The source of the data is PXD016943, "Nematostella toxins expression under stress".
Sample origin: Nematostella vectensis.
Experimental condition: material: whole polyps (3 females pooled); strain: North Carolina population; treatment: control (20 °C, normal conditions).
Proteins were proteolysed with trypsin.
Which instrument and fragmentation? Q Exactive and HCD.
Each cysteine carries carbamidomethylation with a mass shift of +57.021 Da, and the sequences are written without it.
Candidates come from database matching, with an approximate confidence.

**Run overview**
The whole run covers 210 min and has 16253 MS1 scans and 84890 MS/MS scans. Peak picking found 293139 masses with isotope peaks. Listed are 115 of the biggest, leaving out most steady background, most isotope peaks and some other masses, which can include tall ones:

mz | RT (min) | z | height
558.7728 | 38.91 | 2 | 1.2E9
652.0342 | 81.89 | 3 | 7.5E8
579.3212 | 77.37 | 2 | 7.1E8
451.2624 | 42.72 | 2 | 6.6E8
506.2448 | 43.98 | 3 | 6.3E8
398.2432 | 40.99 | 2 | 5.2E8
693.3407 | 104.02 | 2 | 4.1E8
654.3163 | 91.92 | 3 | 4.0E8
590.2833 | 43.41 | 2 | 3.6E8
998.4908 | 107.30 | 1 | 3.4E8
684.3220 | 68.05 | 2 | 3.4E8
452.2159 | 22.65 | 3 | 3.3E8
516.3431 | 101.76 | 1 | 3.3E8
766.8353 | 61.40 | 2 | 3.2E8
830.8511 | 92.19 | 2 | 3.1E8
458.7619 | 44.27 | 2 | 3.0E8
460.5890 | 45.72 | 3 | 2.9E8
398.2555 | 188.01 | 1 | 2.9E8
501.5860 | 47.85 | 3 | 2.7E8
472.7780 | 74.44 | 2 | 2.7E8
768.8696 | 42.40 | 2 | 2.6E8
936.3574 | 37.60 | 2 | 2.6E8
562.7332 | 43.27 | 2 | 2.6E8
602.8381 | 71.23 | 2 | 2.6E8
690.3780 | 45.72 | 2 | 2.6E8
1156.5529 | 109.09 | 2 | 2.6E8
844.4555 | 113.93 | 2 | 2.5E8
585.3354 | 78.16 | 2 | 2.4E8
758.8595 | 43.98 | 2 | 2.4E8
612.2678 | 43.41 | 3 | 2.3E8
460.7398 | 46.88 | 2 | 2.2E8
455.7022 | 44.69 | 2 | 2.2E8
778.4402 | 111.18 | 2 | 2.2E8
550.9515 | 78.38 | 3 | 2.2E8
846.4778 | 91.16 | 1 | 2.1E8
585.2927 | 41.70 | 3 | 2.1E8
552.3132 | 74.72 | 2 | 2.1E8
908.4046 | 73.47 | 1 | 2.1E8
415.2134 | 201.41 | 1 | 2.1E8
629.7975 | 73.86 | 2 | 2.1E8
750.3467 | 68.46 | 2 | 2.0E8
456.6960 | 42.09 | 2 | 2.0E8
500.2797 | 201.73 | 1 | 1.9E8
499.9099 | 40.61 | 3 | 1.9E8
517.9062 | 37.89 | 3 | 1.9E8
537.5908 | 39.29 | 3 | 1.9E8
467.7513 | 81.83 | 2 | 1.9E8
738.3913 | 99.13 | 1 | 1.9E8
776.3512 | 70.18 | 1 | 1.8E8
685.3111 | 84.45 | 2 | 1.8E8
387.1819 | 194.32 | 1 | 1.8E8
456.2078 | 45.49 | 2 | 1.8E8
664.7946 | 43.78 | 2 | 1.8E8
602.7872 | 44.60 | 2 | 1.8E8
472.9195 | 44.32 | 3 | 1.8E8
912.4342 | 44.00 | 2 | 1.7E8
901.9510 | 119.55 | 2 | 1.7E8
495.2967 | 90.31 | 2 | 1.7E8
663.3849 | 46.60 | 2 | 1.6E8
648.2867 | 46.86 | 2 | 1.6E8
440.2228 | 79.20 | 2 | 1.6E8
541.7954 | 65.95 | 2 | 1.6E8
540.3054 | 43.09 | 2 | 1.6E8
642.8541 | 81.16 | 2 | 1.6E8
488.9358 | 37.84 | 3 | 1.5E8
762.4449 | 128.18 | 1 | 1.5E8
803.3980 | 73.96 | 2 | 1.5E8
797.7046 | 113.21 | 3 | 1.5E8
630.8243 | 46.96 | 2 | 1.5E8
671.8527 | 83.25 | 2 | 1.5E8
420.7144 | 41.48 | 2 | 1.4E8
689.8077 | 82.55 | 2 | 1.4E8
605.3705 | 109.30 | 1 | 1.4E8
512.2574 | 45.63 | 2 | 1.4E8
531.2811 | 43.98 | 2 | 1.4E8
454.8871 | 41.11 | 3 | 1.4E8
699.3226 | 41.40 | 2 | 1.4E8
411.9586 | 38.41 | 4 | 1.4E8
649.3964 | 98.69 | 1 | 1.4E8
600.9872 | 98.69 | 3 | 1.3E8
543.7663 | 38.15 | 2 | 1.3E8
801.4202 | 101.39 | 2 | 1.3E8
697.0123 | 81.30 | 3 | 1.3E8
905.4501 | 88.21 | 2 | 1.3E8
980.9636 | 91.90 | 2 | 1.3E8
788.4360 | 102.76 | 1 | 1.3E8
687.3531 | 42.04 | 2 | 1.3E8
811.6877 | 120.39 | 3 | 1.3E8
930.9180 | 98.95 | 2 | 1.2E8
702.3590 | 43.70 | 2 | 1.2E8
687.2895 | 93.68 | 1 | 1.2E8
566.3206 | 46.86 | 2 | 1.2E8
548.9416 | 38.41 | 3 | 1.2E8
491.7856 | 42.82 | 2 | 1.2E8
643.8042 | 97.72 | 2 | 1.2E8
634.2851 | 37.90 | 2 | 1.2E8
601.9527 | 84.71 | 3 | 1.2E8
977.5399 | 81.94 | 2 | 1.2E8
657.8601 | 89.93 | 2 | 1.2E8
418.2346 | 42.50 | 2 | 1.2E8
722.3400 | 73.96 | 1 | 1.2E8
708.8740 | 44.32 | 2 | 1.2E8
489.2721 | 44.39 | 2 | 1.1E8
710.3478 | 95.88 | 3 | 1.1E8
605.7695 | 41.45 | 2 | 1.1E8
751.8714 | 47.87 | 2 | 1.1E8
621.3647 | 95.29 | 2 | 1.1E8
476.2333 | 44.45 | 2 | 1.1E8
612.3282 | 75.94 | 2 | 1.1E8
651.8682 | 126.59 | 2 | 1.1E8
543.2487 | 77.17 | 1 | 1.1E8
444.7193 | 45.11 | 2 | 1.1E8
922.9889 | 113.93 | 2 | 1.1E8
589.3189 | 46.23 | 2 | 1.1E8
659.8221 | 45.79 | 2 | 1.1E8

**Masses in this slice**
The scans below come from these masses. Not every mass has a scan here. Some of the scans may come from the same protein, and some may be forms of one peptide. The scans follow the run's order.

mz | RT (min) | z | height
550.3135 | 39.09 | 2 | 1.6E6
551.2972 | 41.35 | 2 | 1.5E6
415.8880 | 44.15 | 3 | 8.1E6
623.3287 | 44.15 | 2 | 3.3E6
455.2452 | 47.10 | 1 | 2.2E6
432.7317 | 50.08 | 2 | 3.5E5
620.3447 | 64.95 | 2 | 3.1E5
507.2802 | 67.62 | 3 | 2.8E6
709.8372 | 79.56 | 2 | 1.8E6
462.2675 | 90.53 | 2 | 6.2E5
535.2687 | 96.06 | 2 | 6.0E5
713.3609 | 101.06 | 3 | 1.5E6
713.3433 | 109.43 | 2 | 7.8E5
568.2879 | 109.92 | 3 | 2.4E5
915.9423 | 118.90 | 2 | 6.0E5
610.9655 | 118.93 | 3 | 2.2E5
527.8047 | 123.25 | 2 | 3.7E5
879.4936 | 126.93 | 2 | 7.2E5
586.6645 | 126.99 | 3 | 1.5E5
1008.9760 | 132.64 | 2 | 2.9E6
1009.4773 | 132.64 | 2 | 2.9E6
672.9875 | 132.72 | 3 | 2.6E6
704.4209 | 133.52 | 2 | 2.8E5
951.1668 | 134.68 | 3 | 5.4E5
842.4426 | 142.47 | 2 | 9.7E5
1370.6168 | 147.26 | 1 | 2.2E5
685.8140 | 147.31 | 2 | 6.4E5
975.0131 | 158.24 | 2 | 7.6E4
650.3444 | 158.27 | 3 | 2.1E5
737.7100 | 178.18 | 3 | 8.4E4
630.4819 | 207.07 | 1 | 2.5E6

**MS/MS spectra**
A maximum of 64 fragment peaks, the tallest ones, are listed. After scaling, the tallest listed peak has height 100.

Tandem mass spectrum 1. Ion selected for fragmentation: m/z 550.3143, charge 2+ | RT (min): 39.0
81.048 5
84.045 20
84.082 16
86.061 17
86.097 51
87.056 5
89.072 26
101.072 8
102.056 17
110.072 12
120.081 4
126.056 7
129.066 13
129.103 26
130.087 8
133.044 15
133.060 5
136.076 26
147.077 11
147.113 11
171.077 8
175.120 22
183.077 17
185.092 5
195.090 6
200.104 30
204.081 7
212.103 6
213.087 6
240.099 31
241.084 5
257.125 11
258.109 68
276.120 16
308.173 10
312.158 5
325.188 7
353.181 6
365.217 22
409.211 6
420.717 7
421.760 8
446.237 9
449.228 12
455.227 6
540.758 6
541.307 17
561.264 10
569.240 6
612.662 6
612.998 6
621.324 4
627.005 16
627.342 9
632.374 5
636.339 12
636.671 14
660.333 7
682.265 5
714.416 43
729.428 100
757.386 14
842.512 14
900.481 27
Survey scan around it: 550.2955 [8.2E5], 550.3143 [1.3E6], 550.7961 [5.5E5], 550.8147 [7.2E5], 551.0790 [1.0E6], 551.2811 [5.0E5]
Likeliest peptide: EQIPSKLER, probability 99%
Annotation: 84.045: imm(E-H2O) | 84.082: imm(K-NH3) | 86.097: imm(L/I) | 101.072: imm(Q) | 102.056: a1+ | 175.120: y1+ | 240.099: b2-H2O+ | 241.084: b2-NH3+ | 258.109: b2+ | 353.181: b3-H2O+ | 365.217: y6++ | 421.760: y7++ | 541.307: parent-H2O++ | 632.374: y5+ | 729.428: y6+ | 842.512: y7+

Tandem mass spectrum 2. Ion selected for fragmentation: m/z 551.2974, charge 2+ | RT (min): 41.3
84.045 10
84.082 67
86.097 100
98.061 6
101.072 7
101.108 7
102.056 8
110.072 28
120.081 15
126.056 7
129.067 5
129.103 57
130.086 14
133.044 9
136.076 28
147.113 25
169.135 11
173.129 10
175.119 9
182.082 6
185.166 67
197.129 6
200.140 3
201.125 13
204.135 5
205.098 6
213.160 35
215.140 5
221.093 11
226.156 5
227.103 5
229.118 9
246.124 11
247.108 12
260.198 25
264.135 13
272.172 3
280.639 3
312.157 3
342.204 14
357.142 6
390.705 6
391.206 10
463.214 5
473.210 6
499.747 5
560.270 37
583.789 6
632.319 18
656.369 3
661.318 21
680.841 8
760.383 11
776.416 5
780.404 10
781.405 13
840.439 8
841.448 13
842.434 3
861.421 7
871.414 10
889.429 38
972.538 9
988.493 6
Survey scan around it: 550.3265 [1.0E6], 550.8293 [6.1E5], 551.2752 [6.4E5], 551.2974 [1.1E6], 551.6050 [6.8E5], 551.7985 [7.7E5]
Likeliest peptide: IVEVTPSGDGK, probability 99%
Annotation: 84.045: imm(E-H2O) | 84.082: imm(K-NH3) | 86.097: imm(L/I) | 101.108: imm(K) | 102.056: imm(E) | 129.103: y1-H2O+ | 130.086: y1-NH3+ | 147.113: y1+ | 173.129: VT-CO internal | 185.166: a2+ | 201.125: VT internal | 204.135: y2+ | 213.160: b2+ | 229.118: VE internal | 280.639: y6++ | 342.204: b3+ | 357.142: PSGD internal | 463.214: y5+ | 560.270: y6+ | 661.318: y7+ | 760.383: y8+ | 871.414: y9-H2O+ | 889.429: y9+ | 988.493: y10+

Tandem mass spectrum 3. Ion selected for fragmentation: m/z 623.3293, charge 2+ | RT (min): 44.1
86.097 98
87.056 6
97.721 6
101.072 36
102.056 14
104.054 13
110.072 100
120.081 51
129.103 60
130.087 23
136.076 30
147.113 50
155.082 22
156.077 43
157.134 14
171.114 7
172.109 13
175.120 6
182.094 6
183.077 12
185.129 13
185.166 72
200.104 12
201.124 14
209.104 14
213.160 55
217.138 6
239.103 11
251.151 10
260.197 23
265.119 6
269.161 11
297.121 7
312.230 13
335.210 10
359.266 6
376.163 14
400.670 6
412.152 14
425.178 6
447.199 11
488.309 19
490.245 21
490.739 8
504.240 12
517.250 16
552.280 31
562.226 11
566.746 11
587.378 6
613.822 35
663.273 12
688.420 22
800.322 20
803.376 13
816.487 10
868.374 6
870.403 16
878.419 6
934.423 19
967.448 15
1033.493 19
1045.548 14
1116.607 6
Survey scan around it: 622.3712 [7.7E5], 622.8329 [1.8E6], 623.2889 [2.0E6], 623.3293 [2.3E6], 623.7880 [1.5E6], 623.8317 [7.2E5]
Likeliest peptide: QANDQTVEVIK picked at isotope +1, probability 90%
Annotation: 86.097: imm(L/I) | 87.056: imm(N) | 101.072: a1+ | 102.056: imm(E) | 129.103: y1-H2O+ | 130.087: y1-NH3+ | 147.113: y1+ | 172.109: a2+ | 182.094: b2-H2O+ | 183.077: b2-NH3+ | 200.104: b2+ | 260.197: y2+ | 297.121: b3-NH3+ | 359.266: y3+ | 412.152: b4-NH3+ | 488.309: y4+ | 587.378: y5+ | 613.822: parent-H2O++ | 688.420: y6+ | 816.487: y7+ | 868.374: b8-H2O+ | 967.448: b9-H2O+ | 1045.548: y9+

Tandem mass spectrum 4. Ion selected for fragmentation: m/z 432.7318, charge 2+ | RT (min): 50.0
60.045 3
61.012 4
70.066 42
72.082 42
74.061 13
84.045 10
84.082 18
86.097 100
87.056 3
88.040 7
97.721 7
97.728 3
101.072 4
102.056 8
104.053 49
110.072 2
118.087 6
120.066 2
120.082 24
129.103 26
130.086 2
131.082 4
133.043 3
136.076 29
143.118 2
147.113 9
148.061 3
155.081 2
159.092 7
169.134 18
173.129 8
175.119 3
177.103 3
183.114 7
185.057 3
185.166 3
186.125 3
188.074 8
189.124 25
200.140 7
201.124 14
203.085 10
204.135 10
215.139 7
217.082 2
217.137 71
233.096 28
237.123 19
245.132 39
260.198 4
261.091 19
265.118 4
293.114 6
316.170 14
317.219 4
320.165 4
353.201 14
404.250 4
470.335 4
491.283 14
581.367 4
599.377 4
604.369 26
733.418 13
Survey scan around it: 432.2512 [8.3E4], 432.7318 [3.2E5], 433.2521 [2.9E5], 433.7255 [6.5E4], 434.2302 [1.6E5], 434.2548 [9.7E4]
Likeliest peptide: MELSSLGK, probability 99%
Annotation: 60.045: imm(S) | 84.045: imm(E-H2O) | 84.082: imm(K-NH3) | 86.097: imm(L/I) | 102.056: imm(E) | 104.053: imm(M) | 129.103: y1-H2O+ | 130.086: y1-NH3+ | 147.113: y1+ | 186.125: y2-H2O+ | 204.135: y2+ | 233.096: a2+ | 261.091: b2+ | 317.219: y3+ | 404.250: y4+ | 491.283: y5+ | 604.369: y6+ | 733.418: y7+

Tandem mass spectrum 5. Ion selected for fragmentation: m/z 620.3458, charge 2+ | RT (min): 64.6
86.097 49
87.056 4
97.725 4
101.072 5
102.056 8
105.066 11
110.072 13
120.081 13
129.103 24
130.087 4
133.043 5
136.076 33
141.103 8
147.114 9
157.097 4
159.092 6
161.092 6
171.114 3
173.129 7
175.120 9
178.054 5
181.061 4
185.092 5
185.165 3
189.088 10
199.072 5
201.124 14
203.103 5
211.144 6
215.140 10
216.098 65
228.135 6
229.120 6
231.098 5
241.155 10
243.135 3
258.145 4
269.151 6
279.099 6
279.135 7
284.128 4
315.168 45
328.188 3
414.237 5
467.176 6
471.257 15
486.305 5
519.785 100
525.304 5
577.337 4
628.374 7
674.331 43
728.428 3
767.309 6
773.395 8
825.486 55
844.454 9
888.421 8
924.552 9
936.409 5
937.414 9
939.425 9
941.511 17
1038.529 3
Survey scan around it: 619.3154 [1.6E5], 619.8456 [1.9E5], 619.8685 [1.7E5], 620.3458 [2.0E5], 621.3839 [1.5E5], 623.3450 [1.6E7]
Likeliest peptide: LSPPSEAAPTLR picked at isotope +1, probability 99%
Annotation: 86.097: imm(L/I) | 102.056: imm(E) | 173.129: a2+ | 175.120: y1+ | 201.124: b2+ | 471.257: y9++ | 486.305: y4+ | 519.785: y10++ | 628.374: y6+ | 844.454: y8+ | 941.511: y9+

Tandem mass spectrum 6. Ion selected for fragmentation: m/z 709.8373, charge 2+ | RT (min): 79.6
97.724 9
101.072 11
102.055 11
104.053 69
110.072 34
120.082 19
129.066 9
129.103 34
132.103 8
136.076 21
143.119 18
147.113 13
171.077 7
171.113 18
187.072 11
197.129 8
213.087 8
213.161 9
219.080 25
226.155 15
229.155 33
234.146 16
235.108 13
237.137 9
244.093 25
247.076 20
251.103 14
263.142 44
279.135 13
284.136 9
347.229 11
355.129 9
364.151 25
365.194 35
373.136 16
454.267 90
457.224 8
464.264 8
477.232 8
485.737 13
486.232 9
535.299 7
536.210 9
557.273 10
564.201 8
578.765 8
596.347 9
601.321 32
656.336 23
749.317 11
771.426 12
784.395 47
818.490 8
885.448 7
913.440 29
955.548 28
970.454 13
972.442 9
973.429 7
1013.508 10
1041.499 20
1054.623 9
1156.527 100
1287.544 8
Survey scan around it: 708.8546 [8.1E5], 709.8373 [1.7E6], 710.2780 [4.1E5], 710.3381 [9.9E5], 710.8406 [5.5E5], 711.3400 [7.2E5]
Likeliest peptide: AVDRDVQEGADML, probability 99%
Annotation: 101.072: imm(Q) | 102.055: imm(E) | 104.053: imm(M) | 132.103: y1+ | 143.119: a2+ | 171.113: b2+ | 244.093: GAD internal | 263.142: y2+ | 373.136: EGAD internal | 457.224: b8++ | 485.737: b9++ | 486.232: VDRD internal | 557.273: b5+ | 578.765: b11++ | 656.336: b6+ | 784.395: b7+ | 885.448: a8+ | 913.440: b8+ | 970.454: b9+ | 1013.508: a10+ | 1041.499: b10+ | 1156.527: b11+

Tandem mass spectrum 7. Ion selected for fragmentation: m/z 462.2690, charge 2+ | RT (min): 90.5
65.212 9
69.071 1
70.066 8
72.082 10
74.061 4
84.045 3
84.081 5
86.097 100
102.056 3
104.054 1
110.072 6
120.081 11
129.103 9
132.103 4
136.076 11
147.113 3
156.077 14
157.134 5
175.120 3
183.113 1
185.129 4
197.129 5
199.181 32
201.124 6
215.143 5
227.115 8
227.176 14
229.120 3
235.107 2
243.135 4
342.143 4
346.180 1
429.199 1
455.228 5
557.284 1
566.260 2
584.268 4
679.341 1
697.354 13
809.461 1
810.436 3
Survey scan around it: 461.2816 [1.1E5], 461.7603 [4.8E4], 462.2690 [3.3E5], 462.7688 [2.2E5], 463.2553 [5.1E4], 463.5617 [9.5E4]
Likeliest peptide: ILLELDAH, probability 99%
Annotation: 84.045: imm(E-H2O) | 86.097: imm(L/I) | 102.056: imm(E) | 110.072: imm(H) | 156.077: y1+ | 199.181: a2+ | 201.124: LD-CO internal | 227.115: y2+ | 227.176: b2+ | 229.120: LD internal | 243.135: LE internal | 342.143: y3+ | 429.199: ELDA internal | 455.228: y4+ | 566.260: y5-H2O+ | 584.268: y5+ | 679.341: y6-H2O+ | 697.354: y6+ | 810.436: y7+

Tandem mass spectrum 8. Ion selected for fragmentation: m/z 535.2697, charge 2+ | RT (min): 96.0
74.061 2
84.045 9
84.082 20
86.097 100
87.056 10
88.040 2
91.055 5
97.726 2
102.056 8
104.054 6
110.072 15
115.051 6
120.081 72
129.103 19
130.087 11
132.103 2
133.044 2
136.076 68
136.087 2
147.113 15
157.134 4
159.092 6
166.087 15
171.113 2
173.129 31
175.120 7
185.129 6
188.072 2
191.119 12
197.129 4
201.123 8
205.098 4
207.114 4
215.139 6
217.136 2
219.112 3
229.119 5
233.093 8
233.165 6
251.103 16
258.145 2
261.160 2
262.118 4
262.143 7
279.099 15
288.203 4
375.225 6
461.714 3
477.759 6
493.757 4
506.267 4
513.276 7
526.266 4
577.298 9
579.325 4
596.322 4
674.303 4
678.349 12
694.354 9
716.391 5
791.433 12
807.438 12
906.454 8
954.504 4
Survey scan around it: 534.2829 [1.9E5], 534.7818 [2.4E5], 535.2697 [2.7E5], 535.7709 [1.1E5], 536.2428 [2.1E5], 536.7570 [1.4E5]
Likeliest peptide: YDLTAMIDK, probability 99%
Annotation: 74.061: imm(T) | 84.082: imm(K-NH3) | 86.097: imm(L/I) | 88.040: imm(D) | 104.054: imm(M) | 129.103: y1-H2O+ | 130.087: y1-NH3+ | 136.076: imm(Y) | 147.113: y1+ | 197.129: LT-H2O internal | 201.123: DL-CO internal | 215.139: LT internal | 229.119: DL internal | 251.103: a2+ | 262.143: y2+ | 279.099: b2+ | 375.225: y3+ | 506.267: y4+ | 526.266: parent-H2O++ | 577.298: y5+ | 678.349: y6+ | 791.433: y7+ | 906.454: y8+

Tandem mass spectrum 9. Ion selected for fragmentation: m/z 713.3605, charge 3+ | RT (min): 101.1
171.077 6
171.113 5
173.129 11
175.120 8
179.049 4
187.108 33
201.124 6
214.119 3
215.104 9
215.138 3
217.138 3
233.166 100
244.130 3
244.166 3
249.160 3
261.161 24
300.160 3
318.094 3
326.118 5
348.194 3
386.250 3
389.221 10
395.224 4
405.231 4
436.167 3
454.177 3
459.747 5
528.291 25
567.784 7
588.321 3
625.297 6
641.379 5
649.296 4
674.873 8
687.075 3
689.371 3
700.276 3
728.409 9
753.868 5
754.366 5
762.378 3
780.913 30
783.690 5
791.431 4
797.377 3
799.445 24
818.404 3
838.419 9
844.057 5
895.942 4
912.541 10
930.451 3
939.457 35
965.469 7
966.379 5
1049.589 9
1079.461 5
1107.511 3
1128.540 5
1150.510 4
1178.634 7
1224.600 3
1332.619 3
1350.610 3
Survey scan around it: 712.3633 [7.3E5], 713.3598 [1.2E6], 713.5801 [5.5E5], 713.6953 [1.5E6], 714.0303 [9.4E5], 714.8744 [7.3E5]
Likeliest peptide: FISDDPDGLEHIASLPGQAR, probability 99%
Annotation: 171.113: GL internal | 173.129: IS-CO internal | 175.120: y1+ | 201.124: IS internal | 233.166: a2+ | 261.161: b2+ | 318.094: SDD internal | 348.194: b3+ | 528.291: y5+ | 641.379: y6+ | 649.296: PDGLEH internal | 674.873: y13++ | 728.409: y7+ | 780.913: y15++ | 799.445: y8+ | 838.419: y16++ | 895.942: y17++ | 930.451: y18-H2O++ | 939.457: y18++ | 1049.589: y10+ | 1178.634: y11+

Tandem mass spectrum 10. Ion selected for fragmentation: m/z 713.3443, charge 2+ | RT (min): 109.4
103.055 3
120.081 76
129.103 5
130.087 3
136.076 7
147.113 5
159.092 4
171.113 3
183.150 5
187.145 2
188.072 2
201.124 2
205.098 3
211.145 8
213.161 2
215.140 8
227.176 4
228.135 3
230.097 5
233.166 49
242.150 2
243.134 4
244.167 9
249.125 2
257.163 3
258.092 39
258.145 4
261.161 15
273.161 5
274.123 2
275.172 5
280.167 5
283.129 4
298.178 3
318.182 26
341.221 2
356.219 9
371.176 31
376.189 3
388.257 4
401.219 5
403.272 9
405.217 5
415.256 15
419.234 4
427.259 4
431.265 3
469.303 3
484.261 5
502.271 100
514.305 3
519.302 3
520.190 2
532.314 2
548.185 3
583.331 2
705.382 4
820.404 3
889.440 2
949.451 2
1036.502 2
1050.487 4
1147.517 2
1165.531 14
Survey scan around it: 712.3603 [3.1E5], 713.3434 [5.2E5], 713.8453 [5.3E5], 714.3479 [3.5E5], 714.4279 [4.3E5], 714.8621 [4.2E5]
Likeliest peptide: FLDTEDWMIQK, probability 99%
Annotation: 120.081: imm(F) | 129.103: y1-H2O+ | 130.087: y1-NH3+ | 147.113: y1+ | 159.092: imm(W) | 233.166: a2+ | 242.150: IQ internal | 257.163: y2-H2O+ | 258.145: y2-NH3+ | 261.161: b2+ | 275.172: y2+ | 376.189: b3+ | 388.257: y3+ | 502.271: y4-NH3+ | 519.302: y4+ | 705.382: y5+ | 820.404: y6+ | 949.451: y7+ | 1050.487: y8+ | 1147.517: y9-H2O+ | 1165.531: y9+

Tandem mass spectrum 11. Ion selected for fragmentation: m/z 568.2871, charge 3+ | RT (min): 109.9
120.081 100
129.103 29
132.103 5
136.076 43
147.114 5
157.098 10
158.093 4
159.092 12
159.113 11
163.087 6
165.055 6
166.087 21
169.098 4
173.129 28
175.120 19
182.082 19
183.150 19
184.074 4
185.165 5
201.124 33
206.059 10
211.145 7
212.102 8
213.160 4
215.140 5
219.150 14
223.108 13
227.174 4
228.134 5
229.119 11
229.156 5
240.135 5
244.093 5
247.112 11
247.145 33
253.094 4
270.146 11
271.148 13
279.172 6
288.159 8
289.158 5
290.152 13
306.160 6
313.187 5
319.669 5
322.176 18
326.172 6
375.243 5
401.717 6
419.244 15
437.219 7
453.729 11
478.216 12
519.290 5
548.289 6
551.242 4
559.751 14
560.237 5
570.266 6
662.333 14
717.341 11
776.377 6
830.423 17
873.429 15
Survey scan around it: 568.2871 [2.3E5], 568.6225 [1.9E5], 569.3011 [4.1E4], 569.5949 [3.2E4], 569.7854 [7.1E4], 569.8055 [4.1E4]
Likeliest peptide: FGIHDFLPNNEIMR, probability 99%
Annotation: 120.081: imm(F) | 158.093: y1-NH3+ | 175.120: y1+ | 306.160: y2+ | 419.244: y3+ | 437.219: y7++ | 548.289: y4+ | 570.266: b5+ | 662.333: y5+ | 717.341: b6+ | 776.377: y6+ | 830.423: b7+ | 873.429: y7+

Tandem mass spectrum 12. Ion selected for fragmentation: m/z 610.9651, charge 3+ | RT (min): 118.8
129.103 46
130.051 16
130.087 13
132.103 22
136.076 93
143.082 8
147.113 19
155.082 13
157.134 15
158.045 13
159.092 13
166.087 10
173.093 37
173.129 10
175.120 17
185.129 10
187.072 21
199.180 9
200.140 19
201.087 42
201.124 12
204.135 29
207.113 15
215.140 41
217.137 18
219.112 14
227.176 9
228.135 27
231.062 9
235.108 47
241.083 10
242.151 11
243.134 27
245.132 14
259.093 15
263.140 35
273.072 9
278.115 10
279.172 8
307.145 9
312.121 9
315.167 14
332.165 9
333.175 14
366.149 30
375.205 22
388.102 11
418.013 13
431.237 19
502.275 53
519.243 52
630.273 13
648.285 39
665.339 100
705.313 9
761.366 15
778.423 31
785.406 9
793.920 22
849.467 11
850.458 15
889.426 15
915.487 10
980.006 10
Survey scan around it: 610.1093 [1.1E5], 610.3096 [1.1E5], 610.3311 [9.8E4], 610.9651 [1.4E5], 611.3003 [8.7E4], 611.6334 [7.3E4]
Likeliest peptide: AELEDFYNALYAQQR, probability 99%
Annotation: 136.076: imm(Y) | 173.093: a2+ | 175.120: y1+ | 201.087: b2+ | 333.175: y5++ | 431.237: y3+ | 502.275: y4+ | 665.339: y5+ | 705.313: b6+ | 778.423: y6+ | 849.467: y7+

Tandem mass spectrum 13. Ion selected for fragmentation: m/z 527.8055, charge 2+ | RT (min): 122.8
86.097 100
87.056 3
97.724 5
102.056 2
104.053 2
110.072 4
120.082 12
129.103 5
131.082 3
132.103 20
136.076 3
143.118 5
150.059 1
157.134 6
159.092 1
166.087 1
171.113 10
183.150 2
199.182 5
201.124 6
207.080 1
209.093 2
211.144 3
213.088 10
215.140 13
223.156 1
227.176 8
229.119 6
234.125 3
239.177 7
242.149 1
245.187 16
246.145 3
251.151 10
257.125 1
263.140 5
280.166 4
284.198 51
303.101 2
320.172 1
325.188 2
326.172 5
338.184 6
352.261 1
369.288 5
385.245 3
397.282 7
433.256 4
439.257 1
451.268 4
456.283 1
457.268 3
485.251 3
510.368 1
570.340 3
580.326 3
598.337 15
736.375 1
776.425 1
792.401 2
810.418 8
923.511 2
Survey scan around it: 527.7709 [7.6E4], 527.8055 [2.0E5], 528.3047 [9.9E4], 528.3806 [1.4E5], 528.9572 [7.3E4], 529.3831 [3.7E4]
Likeliest peptide: LHSLFPDLL, probability 99%
Annotation: 86.097: imm(L/I) | 110.072: imm(H) | 120.082: imm(F) | 132.103: y1+ | 201.124: SL internal | 213.088: PD internal | 223.156: a2+ | 227.176: y2-H2O+ | 229.119: DL internal | 245.187: y2+ | 251.151: b2+ | 320.172: b3-H2O+ | 326.172: PDL internal | 338.184: b3+ | 433.256: b4-H2O+ | 439.257: y4-H2O+ | 451.268: b4+ | 457.268: y4+ | 485.251: HSLF internal | 570.340: a5+ | 580.326: b5-H2O+ | 598.337: b5+ | 792.401: b7-H2O+ | 810.418: b7+ | 923.511: b8+

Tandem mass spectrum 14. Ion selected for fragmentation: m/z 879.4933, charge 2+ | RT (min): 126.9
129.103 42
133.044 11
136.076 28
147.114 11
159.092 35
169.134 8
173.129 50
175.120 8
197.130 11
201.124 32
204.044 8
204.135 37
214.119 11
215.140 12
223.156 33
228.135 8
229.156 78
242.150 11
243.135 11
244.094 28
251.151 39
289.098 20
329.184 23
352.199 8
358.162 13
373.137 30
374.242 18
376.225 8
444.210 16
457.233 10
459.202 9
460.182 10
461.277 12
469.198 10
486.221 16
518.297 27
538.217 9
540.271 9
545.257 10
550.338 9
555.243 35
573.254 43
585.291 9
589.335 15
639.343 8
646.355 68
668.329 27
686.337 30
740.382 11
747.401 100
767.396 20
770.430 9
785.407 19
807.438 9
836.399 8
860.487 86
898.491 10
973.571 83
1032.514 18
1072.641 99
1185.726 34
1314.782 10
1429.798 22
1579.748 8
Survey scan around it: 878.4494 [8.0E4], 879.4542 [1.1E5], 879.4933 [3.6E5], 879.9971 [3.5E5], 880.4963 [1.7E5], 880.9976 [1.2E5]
Likeliest peptide: SIQDEIVLITGAGSGIGK, probability 99%
Annotation: 129.103: y1-H2O+ | 147.114: y1+ | 173.129: a2+ | 197.130: IT-H2O internal | 201.124: b2+ | 204.135: y2+ | 215.140: IT internal | 228.135: GIG internal | 242.150: IQ internal | 243.135: EI internal | 244.094: QD internal | 329.184: b3+ | 358.162: DEI internal | 373.137: QDE internal | 374.242: y4+ | 444.210: b4+ | 457.233: DEIV internal | 461.277: y5+ | 486.221: IQDE internal | 518.297: y6+ | 545.257: a5+ | 555.243: b5-H2O+ | 573.254: b5+ | 589.335: y7+ | 646.355: y8+ | 668.329: b6-H2O+ | 686.337: b6+ | 747.401: y9+ | 767.396: b7-H2O+ | 770.430: y16-H2O++ | 785.407: b7+ | 860.487: y10+ | 898.491: b8+ | 973.571: y11+ | 1072.641: y12+ | 1185.726: y13+ | 1429.798: y15+

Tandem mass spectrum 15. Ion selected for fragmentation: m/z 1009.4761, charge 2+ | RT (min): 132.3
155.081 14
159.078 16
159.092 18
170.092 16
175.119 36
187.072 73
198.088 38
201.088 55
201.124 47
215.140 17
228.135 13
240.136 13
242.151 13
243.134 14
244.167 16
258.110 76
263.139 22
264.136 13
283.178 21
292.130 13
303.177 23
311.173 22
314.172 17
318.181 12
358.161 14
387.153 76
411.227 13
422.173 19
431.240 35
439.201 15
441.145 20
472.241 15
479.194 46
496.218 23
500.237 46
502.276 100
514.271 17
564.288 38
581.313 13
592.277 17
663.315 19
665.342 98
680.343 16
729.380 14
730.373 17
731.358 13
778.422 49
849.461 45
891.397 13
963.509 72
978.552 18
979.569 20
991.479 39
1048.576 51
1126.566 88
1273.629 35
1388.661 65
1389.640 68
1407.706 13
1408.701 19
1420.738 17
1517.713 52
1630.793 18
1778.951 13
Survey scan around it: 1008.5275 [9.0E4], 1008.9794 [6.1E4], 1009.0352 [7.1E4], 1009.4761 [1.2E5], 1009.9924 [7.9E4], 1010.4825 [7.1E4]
Likeliest peptide: DAAELEDFYNALYAQQR picked at isotope +1, probability 99%
Annotation: 159.078: a2+ | 175.119: y1+ | 187.072: b2+ | 201.088: AE internal | 215.140: EL-CO internal | 243.134: EL internal | 258.110: b3+ | 303.177: y2+ | 314.172: AEL internal | 358.161: LED internal | 387.153: b4+ | 431.240: y3+ | 472.241: a5+ | 496.218: FYNA internal | 500.237: b5+ | 502.276: y4+ | 665.342: y5+ | 778.422: y6+ | 849.461: y7+ | 963.509: y8+ | 1126.566: y9+ | 1273.629: y10+ | 1388.661: y11+ | 1517.713: y12+ | 1630.793: y13+

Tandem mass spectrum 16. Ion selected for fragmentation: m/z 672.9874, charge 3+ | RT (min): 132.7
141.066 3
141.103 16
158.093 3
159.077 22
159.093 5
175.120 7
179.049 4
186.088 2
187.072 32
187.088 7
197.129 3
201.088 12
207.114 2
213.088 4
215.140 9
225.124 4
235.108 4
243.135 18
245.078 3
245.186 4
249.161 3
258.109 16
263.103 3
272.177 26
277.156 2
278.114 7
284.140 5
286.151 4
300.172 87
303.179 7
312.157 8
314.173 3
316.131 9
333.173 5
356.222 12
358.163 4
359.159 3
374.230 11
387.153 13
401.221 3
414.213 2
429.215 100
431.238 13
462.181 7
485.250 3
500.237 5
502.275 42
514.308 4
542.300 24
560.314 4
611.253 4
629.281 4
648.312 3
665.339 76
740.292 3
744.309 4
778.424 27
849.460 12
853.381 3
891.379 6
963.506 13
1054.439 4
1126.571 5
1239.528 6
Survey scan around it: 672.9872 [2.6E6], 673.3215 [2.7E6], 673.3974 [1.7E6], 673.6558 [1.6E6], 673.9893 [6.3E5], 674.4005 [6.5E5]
Relative to scan 12, this peptide measures about 186.07 Da heavier. Shared peaks include that scan's y1+, y3+, y4+, y5+, y5++, y6+ and y7+. Shifted by that mass: that scan's b2+ to 387.153 (b4+ here), b6+ to 891.379 (b8+ here).
Likeliest peptide: DAAELEDFYNALYAQQR, probability 99%
Annotation: 158.093: y1-NH3+ | 159.077: a2+ | 175.120: y1+ | 186.088: NA internal | 187.072: b2+ | 201.088: AE internal | 207.114: YA-CO internal | 215.140: EL-CO internal | 225.124: EL-H2O internal | 235.108: YA internal | 243.135: EL internal | 245.078: ED internal | 249.161: LY-CO internal | 258.109: b3+ | 263.103: DF internal | 277.156: LY internal | 278.114: YN internal | 286.151: y2-NH3+ | 303.179: y2+ | 314.173: AEL internal | 333.173: y5++ | 358.163: LED internal | 359.159: a4+ | 387.153: b4+ | 414.213: y3-NH3+ | 431.238: y3+ | 485.250: y4-NH3+ | 500.237: b5+ | 502.275: y4+ | 629.281: b6+ | 648.312: y5-NH3+ | 665.339: y5+ | 744.309: b7+ | 778.424: y6+ | 849.460: y7+ | 891.379: b8+ | 963.506: y8+ | 1054.439: b9+ | 1126.571: y9+ | 1239.528: b11+

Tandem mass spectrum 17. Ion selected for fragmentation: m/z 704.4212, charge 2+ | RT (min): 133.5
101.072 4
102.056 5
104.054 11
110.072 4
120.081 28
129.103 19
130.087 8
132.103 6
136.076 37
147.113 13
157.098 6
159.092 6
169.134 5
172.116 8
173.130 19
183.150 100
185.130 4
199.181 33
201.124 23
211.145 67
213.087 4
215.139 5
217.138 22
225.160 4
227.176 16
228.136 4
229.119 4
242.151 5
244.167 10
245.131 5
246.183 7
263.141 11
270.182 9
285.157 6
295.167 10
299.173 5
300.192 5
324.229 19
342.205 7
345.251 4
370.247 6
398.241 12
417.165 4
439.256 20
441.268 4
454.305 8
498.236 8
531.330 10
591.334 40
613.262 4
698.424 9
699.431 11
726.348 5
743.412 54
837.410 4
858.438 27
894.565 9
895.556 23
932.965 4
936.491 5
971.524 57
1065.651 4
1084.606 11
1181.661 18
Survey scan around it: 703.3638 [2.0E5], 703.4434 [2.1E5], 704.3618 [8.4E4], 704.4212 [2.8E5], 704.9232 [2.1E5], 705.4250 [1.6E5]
Likeliest peptide: LLPILDPDWVVK, probability 99%
Annotation: 129.103: y1-H2O+ | 130.087: y1-NH3+ | 147.113: y1+ | 159.092: imm(W) | 199.181: a2+ | 227.176: b2+ | 246.183: y2+ | 324.229: b3+ | 342.205: ILD internal | 345.251: y3+ | 439.256: PILD internal | 498.236: PDWV internal | 531.330: y4+ | 591.334: y10++ | 743.412: y6+ | 858.438: y7+ | 971.524: y8+ | 1084.606: y9+ | 1181.661: y10+

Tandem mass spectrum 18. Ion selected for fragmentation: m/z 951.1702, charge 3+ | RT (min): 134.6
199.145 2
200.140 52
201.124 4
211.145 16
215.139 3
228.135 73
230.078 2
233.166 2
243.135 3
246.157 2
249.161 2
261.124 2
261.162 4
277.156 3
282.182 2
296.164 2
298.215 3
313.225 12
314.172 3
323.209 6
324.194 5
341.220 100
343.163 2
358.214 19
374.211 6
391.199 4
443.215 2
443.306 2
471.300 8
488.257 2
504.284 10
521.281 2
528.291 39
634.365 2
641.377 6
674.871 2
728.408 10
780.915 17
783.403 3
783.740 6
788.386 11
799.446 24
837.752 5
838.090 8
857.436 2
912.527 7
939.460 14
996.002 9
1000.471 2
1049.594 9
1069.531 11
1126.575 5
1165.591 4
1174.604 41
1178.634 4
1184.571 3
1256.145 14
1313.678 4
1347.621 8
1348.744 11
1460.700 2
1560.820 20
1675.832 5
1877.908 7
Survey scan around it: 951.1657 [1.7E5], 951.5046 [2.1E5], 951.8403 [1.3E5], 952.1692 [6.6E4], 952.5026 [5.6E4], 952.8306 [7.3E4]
Against scan 9, the neutral mass is about 713.43 Da heavier. Shared peaks include scan 9's y6+, y7+, y8+, y10+, y11+, y13++, y15++ and y18++.
Likeliest peptide: NLIYPLFISDDPDGLEHIASLPGQAR, probability 99%
Annotation: 200.140: a2+ | 201.124: IS internal | 211.145: PL internal | 215.139: LE-CO internal | 228.135: b2+ | 233.166: LF-CO internal | 243.135: LE internal | 246.157: y2+ | 249.161: IY-CO internal | 261.124: YP internal | 261.162: LF internal | 277.156: IY internal | 313.225: a3+ | 323.209: b3-H2O+ | 324.194: b3-NH3+ | 341.220: b3+ | 358.214: PLF internal | 374.211: IYP internal | 471.300: PLFI internal | 504.284: b4+ | 521.281: YPLF internal | 528.291: y5+ | 641.377: y6+ | 674.871: y13++ | 728.408: y7+ | 780.915: y15++ | 799.446: y8+ | 912.527: y9+ | 939.460: y18++ | 996.002: y19++ | 1049.594: y10+ | 1069.531: y20++ | 1165.591: y22-H2O++ | 1174.604: y22++ | 1178.634: y11+ | 1256.145: y23++ | 1348.744: y13+ | 1560.820: y15+ | 1675.832: y16+ | 1877.908: y18+

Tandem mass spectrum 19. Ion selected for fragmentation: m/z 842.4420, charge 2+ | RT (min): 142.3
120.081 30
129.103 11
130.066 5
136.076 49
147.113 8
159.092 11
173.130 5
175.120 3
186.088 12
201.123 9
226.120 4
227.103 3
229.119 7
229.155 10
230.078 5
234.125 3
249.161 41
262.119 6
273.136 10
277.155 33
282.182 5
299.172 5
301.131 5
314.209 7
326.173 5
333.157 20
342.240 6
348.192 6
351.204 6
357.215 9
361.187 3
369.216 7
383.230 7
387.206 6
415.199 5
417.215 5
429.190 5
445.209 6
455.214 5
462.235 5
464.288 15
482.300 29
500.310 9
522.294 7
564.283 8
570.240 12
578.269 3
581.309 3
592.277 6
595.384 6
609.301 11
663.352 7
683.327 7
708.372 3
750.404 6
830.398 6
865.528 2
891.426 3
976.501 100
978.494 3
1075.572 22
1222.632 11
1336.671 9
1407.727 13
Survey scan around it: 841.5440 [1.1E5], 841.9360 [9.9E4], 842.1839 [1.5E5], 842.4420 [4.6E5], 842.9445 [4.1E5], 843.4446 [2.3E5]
Likeliest peptide: YLANFVPEVEDLFK, probability 99%
Annotation: 120.081: imm(F) | 129.103: y1-H2O+ | 136.076: imm(Y) | 147.113: y1+ | 186.088: AN internal | 201.123: EV-CO internal | 227.103: PE internal | 229.119: EV internal | 234.125: NF-CO internal | 249.161: a2+ | 262.119: NF internal | 277.155: b2+ | 299.172: LAN internal | 326.173: VPE internal | 333.157: ANF internal | 348.192: b3+ | 361.187: NFV internal | 445.209: b4-NH3+ | 455.214: PEVE internal | 462.235: b4+ | 522.294: y4+ | 570.240: PEVED internal | 581.309: a5+ | 592.277: b5-NH3+ | 609.301: b5+ | 683.327: PEVEDL internal | 708.372: b6+ | 750.404: y6+ | 976.501: y8+ | 1075.572: y9+ | 1222.632: y10+ | 1336.671: y11+ | 1407.727: y12+

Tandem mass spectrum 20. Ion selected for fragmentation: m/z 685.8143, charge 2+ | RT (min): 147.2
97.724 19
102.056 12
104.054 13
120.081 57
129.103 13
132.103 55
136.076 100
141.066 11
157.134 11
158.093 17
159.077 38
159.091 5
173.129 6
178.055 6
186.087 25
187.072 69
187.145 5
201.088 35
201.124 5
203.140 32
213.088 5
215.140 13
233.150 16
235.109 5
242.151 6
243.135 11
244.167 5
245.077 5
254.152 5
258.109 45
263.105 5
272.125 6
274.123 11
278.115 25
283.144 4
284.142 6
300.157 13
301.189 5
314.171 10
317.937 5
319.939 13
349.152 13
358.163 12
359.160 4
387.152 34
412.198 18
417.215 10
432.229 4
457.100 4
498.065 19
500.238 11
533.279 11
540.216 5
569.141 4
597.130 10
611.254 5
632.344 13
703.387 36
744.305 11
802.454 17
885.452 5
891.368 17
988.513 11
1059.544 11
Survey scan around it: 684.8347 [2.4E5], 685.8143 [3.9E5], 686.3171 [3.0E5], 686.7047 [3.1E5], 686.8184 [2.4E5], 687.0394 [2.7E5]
Relative to scan 16, this peptide measures about 646.33 Da lighter. Recurring here: that scan's b2+, b3+, b4+, b5+, b7+ and b8+. Shifted by that mass: scan 16's y6+ to 132.103 (y1+ here), y7+ to 203.140 (y2+ here).
Likeliest peptide: DAAELEDFYNAL, probability 99%
Annotation: 102.056: imm(E) | 120.081: imm(F) | 132.103: y1+ | 136.076: imm(Y) | 158.093: NA-CO internal | 159.077: a2+ | 186.087: NA internal | 187.072: b2+ | 201.088: AE internal | 203.140: y2+ | 215.140: EL-CO internal | 235.109: DF-CO internal | 243.135: EL internal | 245.077: ED internal | 258.109: b3+ | 263.105: DF internal | 272.125: AAE internal | 278.115: YN internal | 300.157: y3-NH3+ | 314.171: AEL internal | 349.152: YNA internal | 358.163: LED internal | 359.160: a4+ | 387.152: b4+ | 500.238: b5+ | 744.305: b7+ | 891.368: b8+

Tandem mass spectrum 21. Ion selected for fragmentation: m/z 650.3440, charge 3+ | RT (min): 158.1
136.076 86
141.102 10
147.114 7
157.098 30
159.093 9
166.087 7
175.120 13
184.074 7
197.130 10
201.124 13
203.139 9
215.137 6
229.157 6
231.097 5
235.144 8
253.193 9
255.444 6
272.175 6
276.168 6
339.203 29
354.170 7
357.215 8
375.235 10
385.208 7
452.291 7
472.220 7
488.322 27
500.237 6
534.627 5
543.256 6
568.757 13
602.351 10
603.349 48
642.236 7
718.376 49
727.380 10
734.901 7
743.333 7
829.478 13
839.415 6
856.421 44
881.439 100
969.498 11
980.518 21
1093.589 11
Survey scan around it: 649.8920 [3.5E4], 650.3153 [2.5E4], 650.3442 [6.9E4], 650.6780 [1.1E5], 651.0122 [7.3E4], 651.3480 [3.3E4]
Likeliest peptide: IWGLDAAELVYDDIVTR, probability 99%
Annotation: 136.076: imm(Y) | 159.093: imm(W) | 175.120: y1+ | 201.124: VT internal | 272.175: a2+ | 276.168: y2+ | 375.235: y3+ | 385.208: AAEL internal | 472.220: WGLD internal | 488.322: y4+ | 603.349: y5+ | 718.376: y6+ | 727.380: b7+ | 856.421: b8+ | 881.439: y7+ | 969.498: b9+ | 980.518: y8+ | 1093.589: y9+

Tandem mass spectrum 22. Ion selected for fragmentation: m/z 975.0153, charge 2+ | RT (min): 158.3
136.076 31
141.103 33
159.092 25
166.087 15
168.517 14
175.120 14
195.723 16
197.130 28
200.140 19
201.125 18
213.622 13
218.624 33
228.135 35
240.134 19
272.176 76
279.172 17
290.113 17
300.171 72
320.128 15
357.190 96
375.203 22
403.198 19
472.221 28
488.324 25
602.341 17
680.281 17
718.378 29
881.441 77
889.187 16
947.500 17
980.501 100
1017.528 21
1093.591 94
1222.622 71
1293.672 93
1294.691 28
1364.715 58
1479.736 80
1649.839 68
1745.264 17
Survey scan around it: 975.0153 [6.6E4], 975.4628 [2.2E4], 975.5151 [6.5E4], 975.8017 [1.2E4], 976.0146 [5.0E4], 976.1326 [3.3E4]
The same neutral mass as scan 21, at another charge and at about the same time. Recurring here: scan 21's y1+, y4+, y6+, y7+, y8+ and y9+.
Likeliest peptide: IWGLDAAELVYDDIVTR, probability 99%
Annotation: 136.076: imm(Y) | 159.092: imm(W) | 175.120: y1+ | 201.125: VT internal | 272.176: a2+ | 300.171: b2+ | 357.190: b3+ | 472.221: WGLD internal | 488.324: y4+ | 718.378: y6+ | 881.441: y7+ | 980.501: y8+ | 1093.591: y9+ | 1222.622: y10+ | 1293.672: y11+ | 1364.715: y12+ | 1479.736: y13+ | 1649.839: y15+

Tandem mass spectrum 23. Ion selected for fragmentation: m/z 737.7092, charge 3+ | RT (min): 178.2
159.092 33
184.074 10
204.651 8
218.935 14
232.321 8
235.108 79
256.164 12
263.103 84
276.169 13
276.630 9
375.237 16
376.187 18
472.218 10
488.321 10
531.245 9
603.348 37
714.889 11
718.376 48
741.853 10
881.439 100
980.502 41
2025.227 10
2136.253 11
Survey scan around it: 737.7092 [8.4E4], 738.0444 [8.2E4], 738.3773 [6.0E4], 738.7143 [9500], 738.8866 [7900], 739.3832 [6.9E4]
Relative to scan 22, the neutral mass is about 262.09 Da heavier. Recurring here: that scan's y4+, y6+, y7+ and y8+.
Likeliest peptide: DFIWGLDAAELVYDDIVTR, probability 99%
Annotation: 159.092: imm(W) | 235.108: a2+ | 263.103: b2+ | 276.169: y2+ | 375.237: y3+ | 376.187: b3+ | 472.218: WGLD internal | 488.321: y4+ | 603.348: y5+ | 718.376: y6+ | 881.439: y7+ | 980.502: y8+

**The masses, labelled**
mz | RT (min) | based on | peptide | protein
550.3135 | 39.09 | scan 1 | EQIPSKLER | Uncharacterized protein (A7RX37)
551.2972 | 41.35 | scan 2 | IVEVTPSGDGK | Adipose-secreted signaling protein (A7SK21)
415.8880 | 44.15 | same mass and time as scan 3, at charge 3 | QANDQTVEVIK picked at isotope +1 | Epidermal retinol dehydrogenase 2 (A7SZ09)
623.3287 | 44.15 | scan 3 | QANDQTVEVIK picked at isotope +1 | Epidermal retinol dehydrogenase 2 (A7SZ09)
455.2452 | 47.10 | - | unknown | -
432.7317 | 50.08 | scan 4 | MELSSLGK | Epidermal retinol dehydrogenase 2 (A7SZ09)
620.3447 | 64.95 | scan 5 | LSPPSEAAPTLR picked at isotope +1 | Adipose-secreted signaling protein (A7SK21)
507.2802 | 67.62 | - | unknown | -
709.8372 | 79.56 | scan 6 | AVDRDVQEGADML | Delta-aminolevulinic acid dehydratase (A7SKC3)
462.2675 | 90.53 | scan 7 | ILLELDAH | Adipose-secreted signaling protein (A7SK21)
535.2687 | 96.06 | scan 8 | YDLTAMIDK | Partial AB-hydrolase lipase domain-containing protein (A7S3Q1)
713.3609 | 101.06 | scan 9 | FISDDPDGLEHIASLPGQAR | Delta-aminolevulinic acid dehydratase (A7SKC3)
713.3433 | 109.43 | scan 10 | FLDTEDWMIQK | Epidermal retinol dehydrogenase 2 (A7SZ09)
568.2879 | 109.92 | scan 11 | FGIHDFLPNNEIMR | Partial AB-hydrolase lipase domain-containing protein (A7S3Q1)
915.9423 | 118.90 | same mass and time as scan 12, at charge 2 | AELEDFYNALYAQQR | Uncharacterized protein (A7RX37)
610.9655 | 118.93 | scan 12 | AELEDFYNALYAQQR | Uncharacterized protein (A7RX37)
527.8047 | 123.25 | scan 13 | LHSLFPDLL | Delta-aminolevulinic acid dehydratase (A7SKC3)
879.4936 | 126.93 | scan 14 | SIQDEIVLITGAGSGIGK | Epidermal retinol dehydrogenase 2 (A7SZ09)
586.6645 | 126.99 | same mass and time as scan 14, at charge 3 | SIQDEIVLITGAGSGIGK | Epidermal retinol dehydrogenase 2 (A7SZ09)
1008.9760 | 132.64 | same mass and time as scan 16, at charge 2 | DAAELEDFYNALYAQQR | Uncharacterized protein (A7RX37)
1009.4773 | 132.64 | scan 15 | DAAELEDFYNALYAQQR picked at isotope +1 | Uncharacterized protein (A7RX37)
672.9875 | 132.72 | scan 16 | DAAELEDFYNALYAQQR | Uncharacterized protein (A7RX37)
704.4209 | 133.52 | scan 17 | LLPILDPDWVVK | Epidermal retinol dehydrogenase 2 (A7SZ09)
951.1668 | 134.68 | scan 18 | NLIYPLFISDDPDGLEHIASLPGQAR | Delta-aminolevulinic acid dehydratase (A7SKC3)
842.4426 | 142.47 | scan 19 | YLANFVPEVEDLFK | Partial AB-hydrolase lipase domain-containing protein (A7S3Q1)
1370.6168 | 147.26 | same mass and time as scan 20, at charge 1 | DAAELEDFYNAL | Uncharacterized protein (A7RX37)
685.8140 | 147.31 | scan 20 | DAAELEDFYNAL | Uncharacterized protein (A7RX37)
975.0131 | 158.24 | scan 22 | IWGLDAAELVYDDIVTR | Partial AB-hydrolase lipase domain-containing protein (A7S3Q1)
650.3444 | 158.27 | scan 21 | IWGLDAAELVYDDIVTR | Partial AB-hydrolase lipase domain-containing protein (A7S3Q1)
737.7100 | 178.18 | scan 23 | DFIWGLDAAELVYDDIVTR | Partial AB-hydrolase lipase domain-containing protein (A7S3Q1)
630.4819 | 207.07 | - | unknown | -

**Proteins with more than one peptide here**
- Scans 1, 12, 15, 16 and 20: 4 peptides of Uncharacterized protein (NEMVEDRAFT_v1g232380, A7RX37). These scans cover residues 30-55 of its 71 residues.
- Scans 2, 5 and 7: 3 peptides of Adipose-secreted signaling protein (NEMVEDRAFT_v1g245796, A7SK21). These scans cover residues 72-94 and 98-105 of its 169 residues.
- Scans 3, 4, 10, 14 and 17: 5 peptides of Epidermal retinol dehydrogenase 2 (NEMVEDRAFT_v1g194889, A7SZ09). These scans cover residues 34-51, 72-82, 130-140, 202-209 and 237-248 of its 305 residues.
- Scans 6, 9, 13 and 18: 4 peptides of Delta-aminolevulinic acid dehydratase (NEMVEDRAFT_v1g171543, A7SKC3). These scans cover residues 32-57, 110-118 and 239-251 of its 321 residues.
- Scans 8, 11, 19, 21, 22 and 23: 5 peptides of Partial AB-hydrolase lipase domain-containing protein (NEMVEDRAFT_v1g103440, A7S3Q1). These scans cover residues 126-134, 191-204, 206-219 and 354-372 of its 381 residues.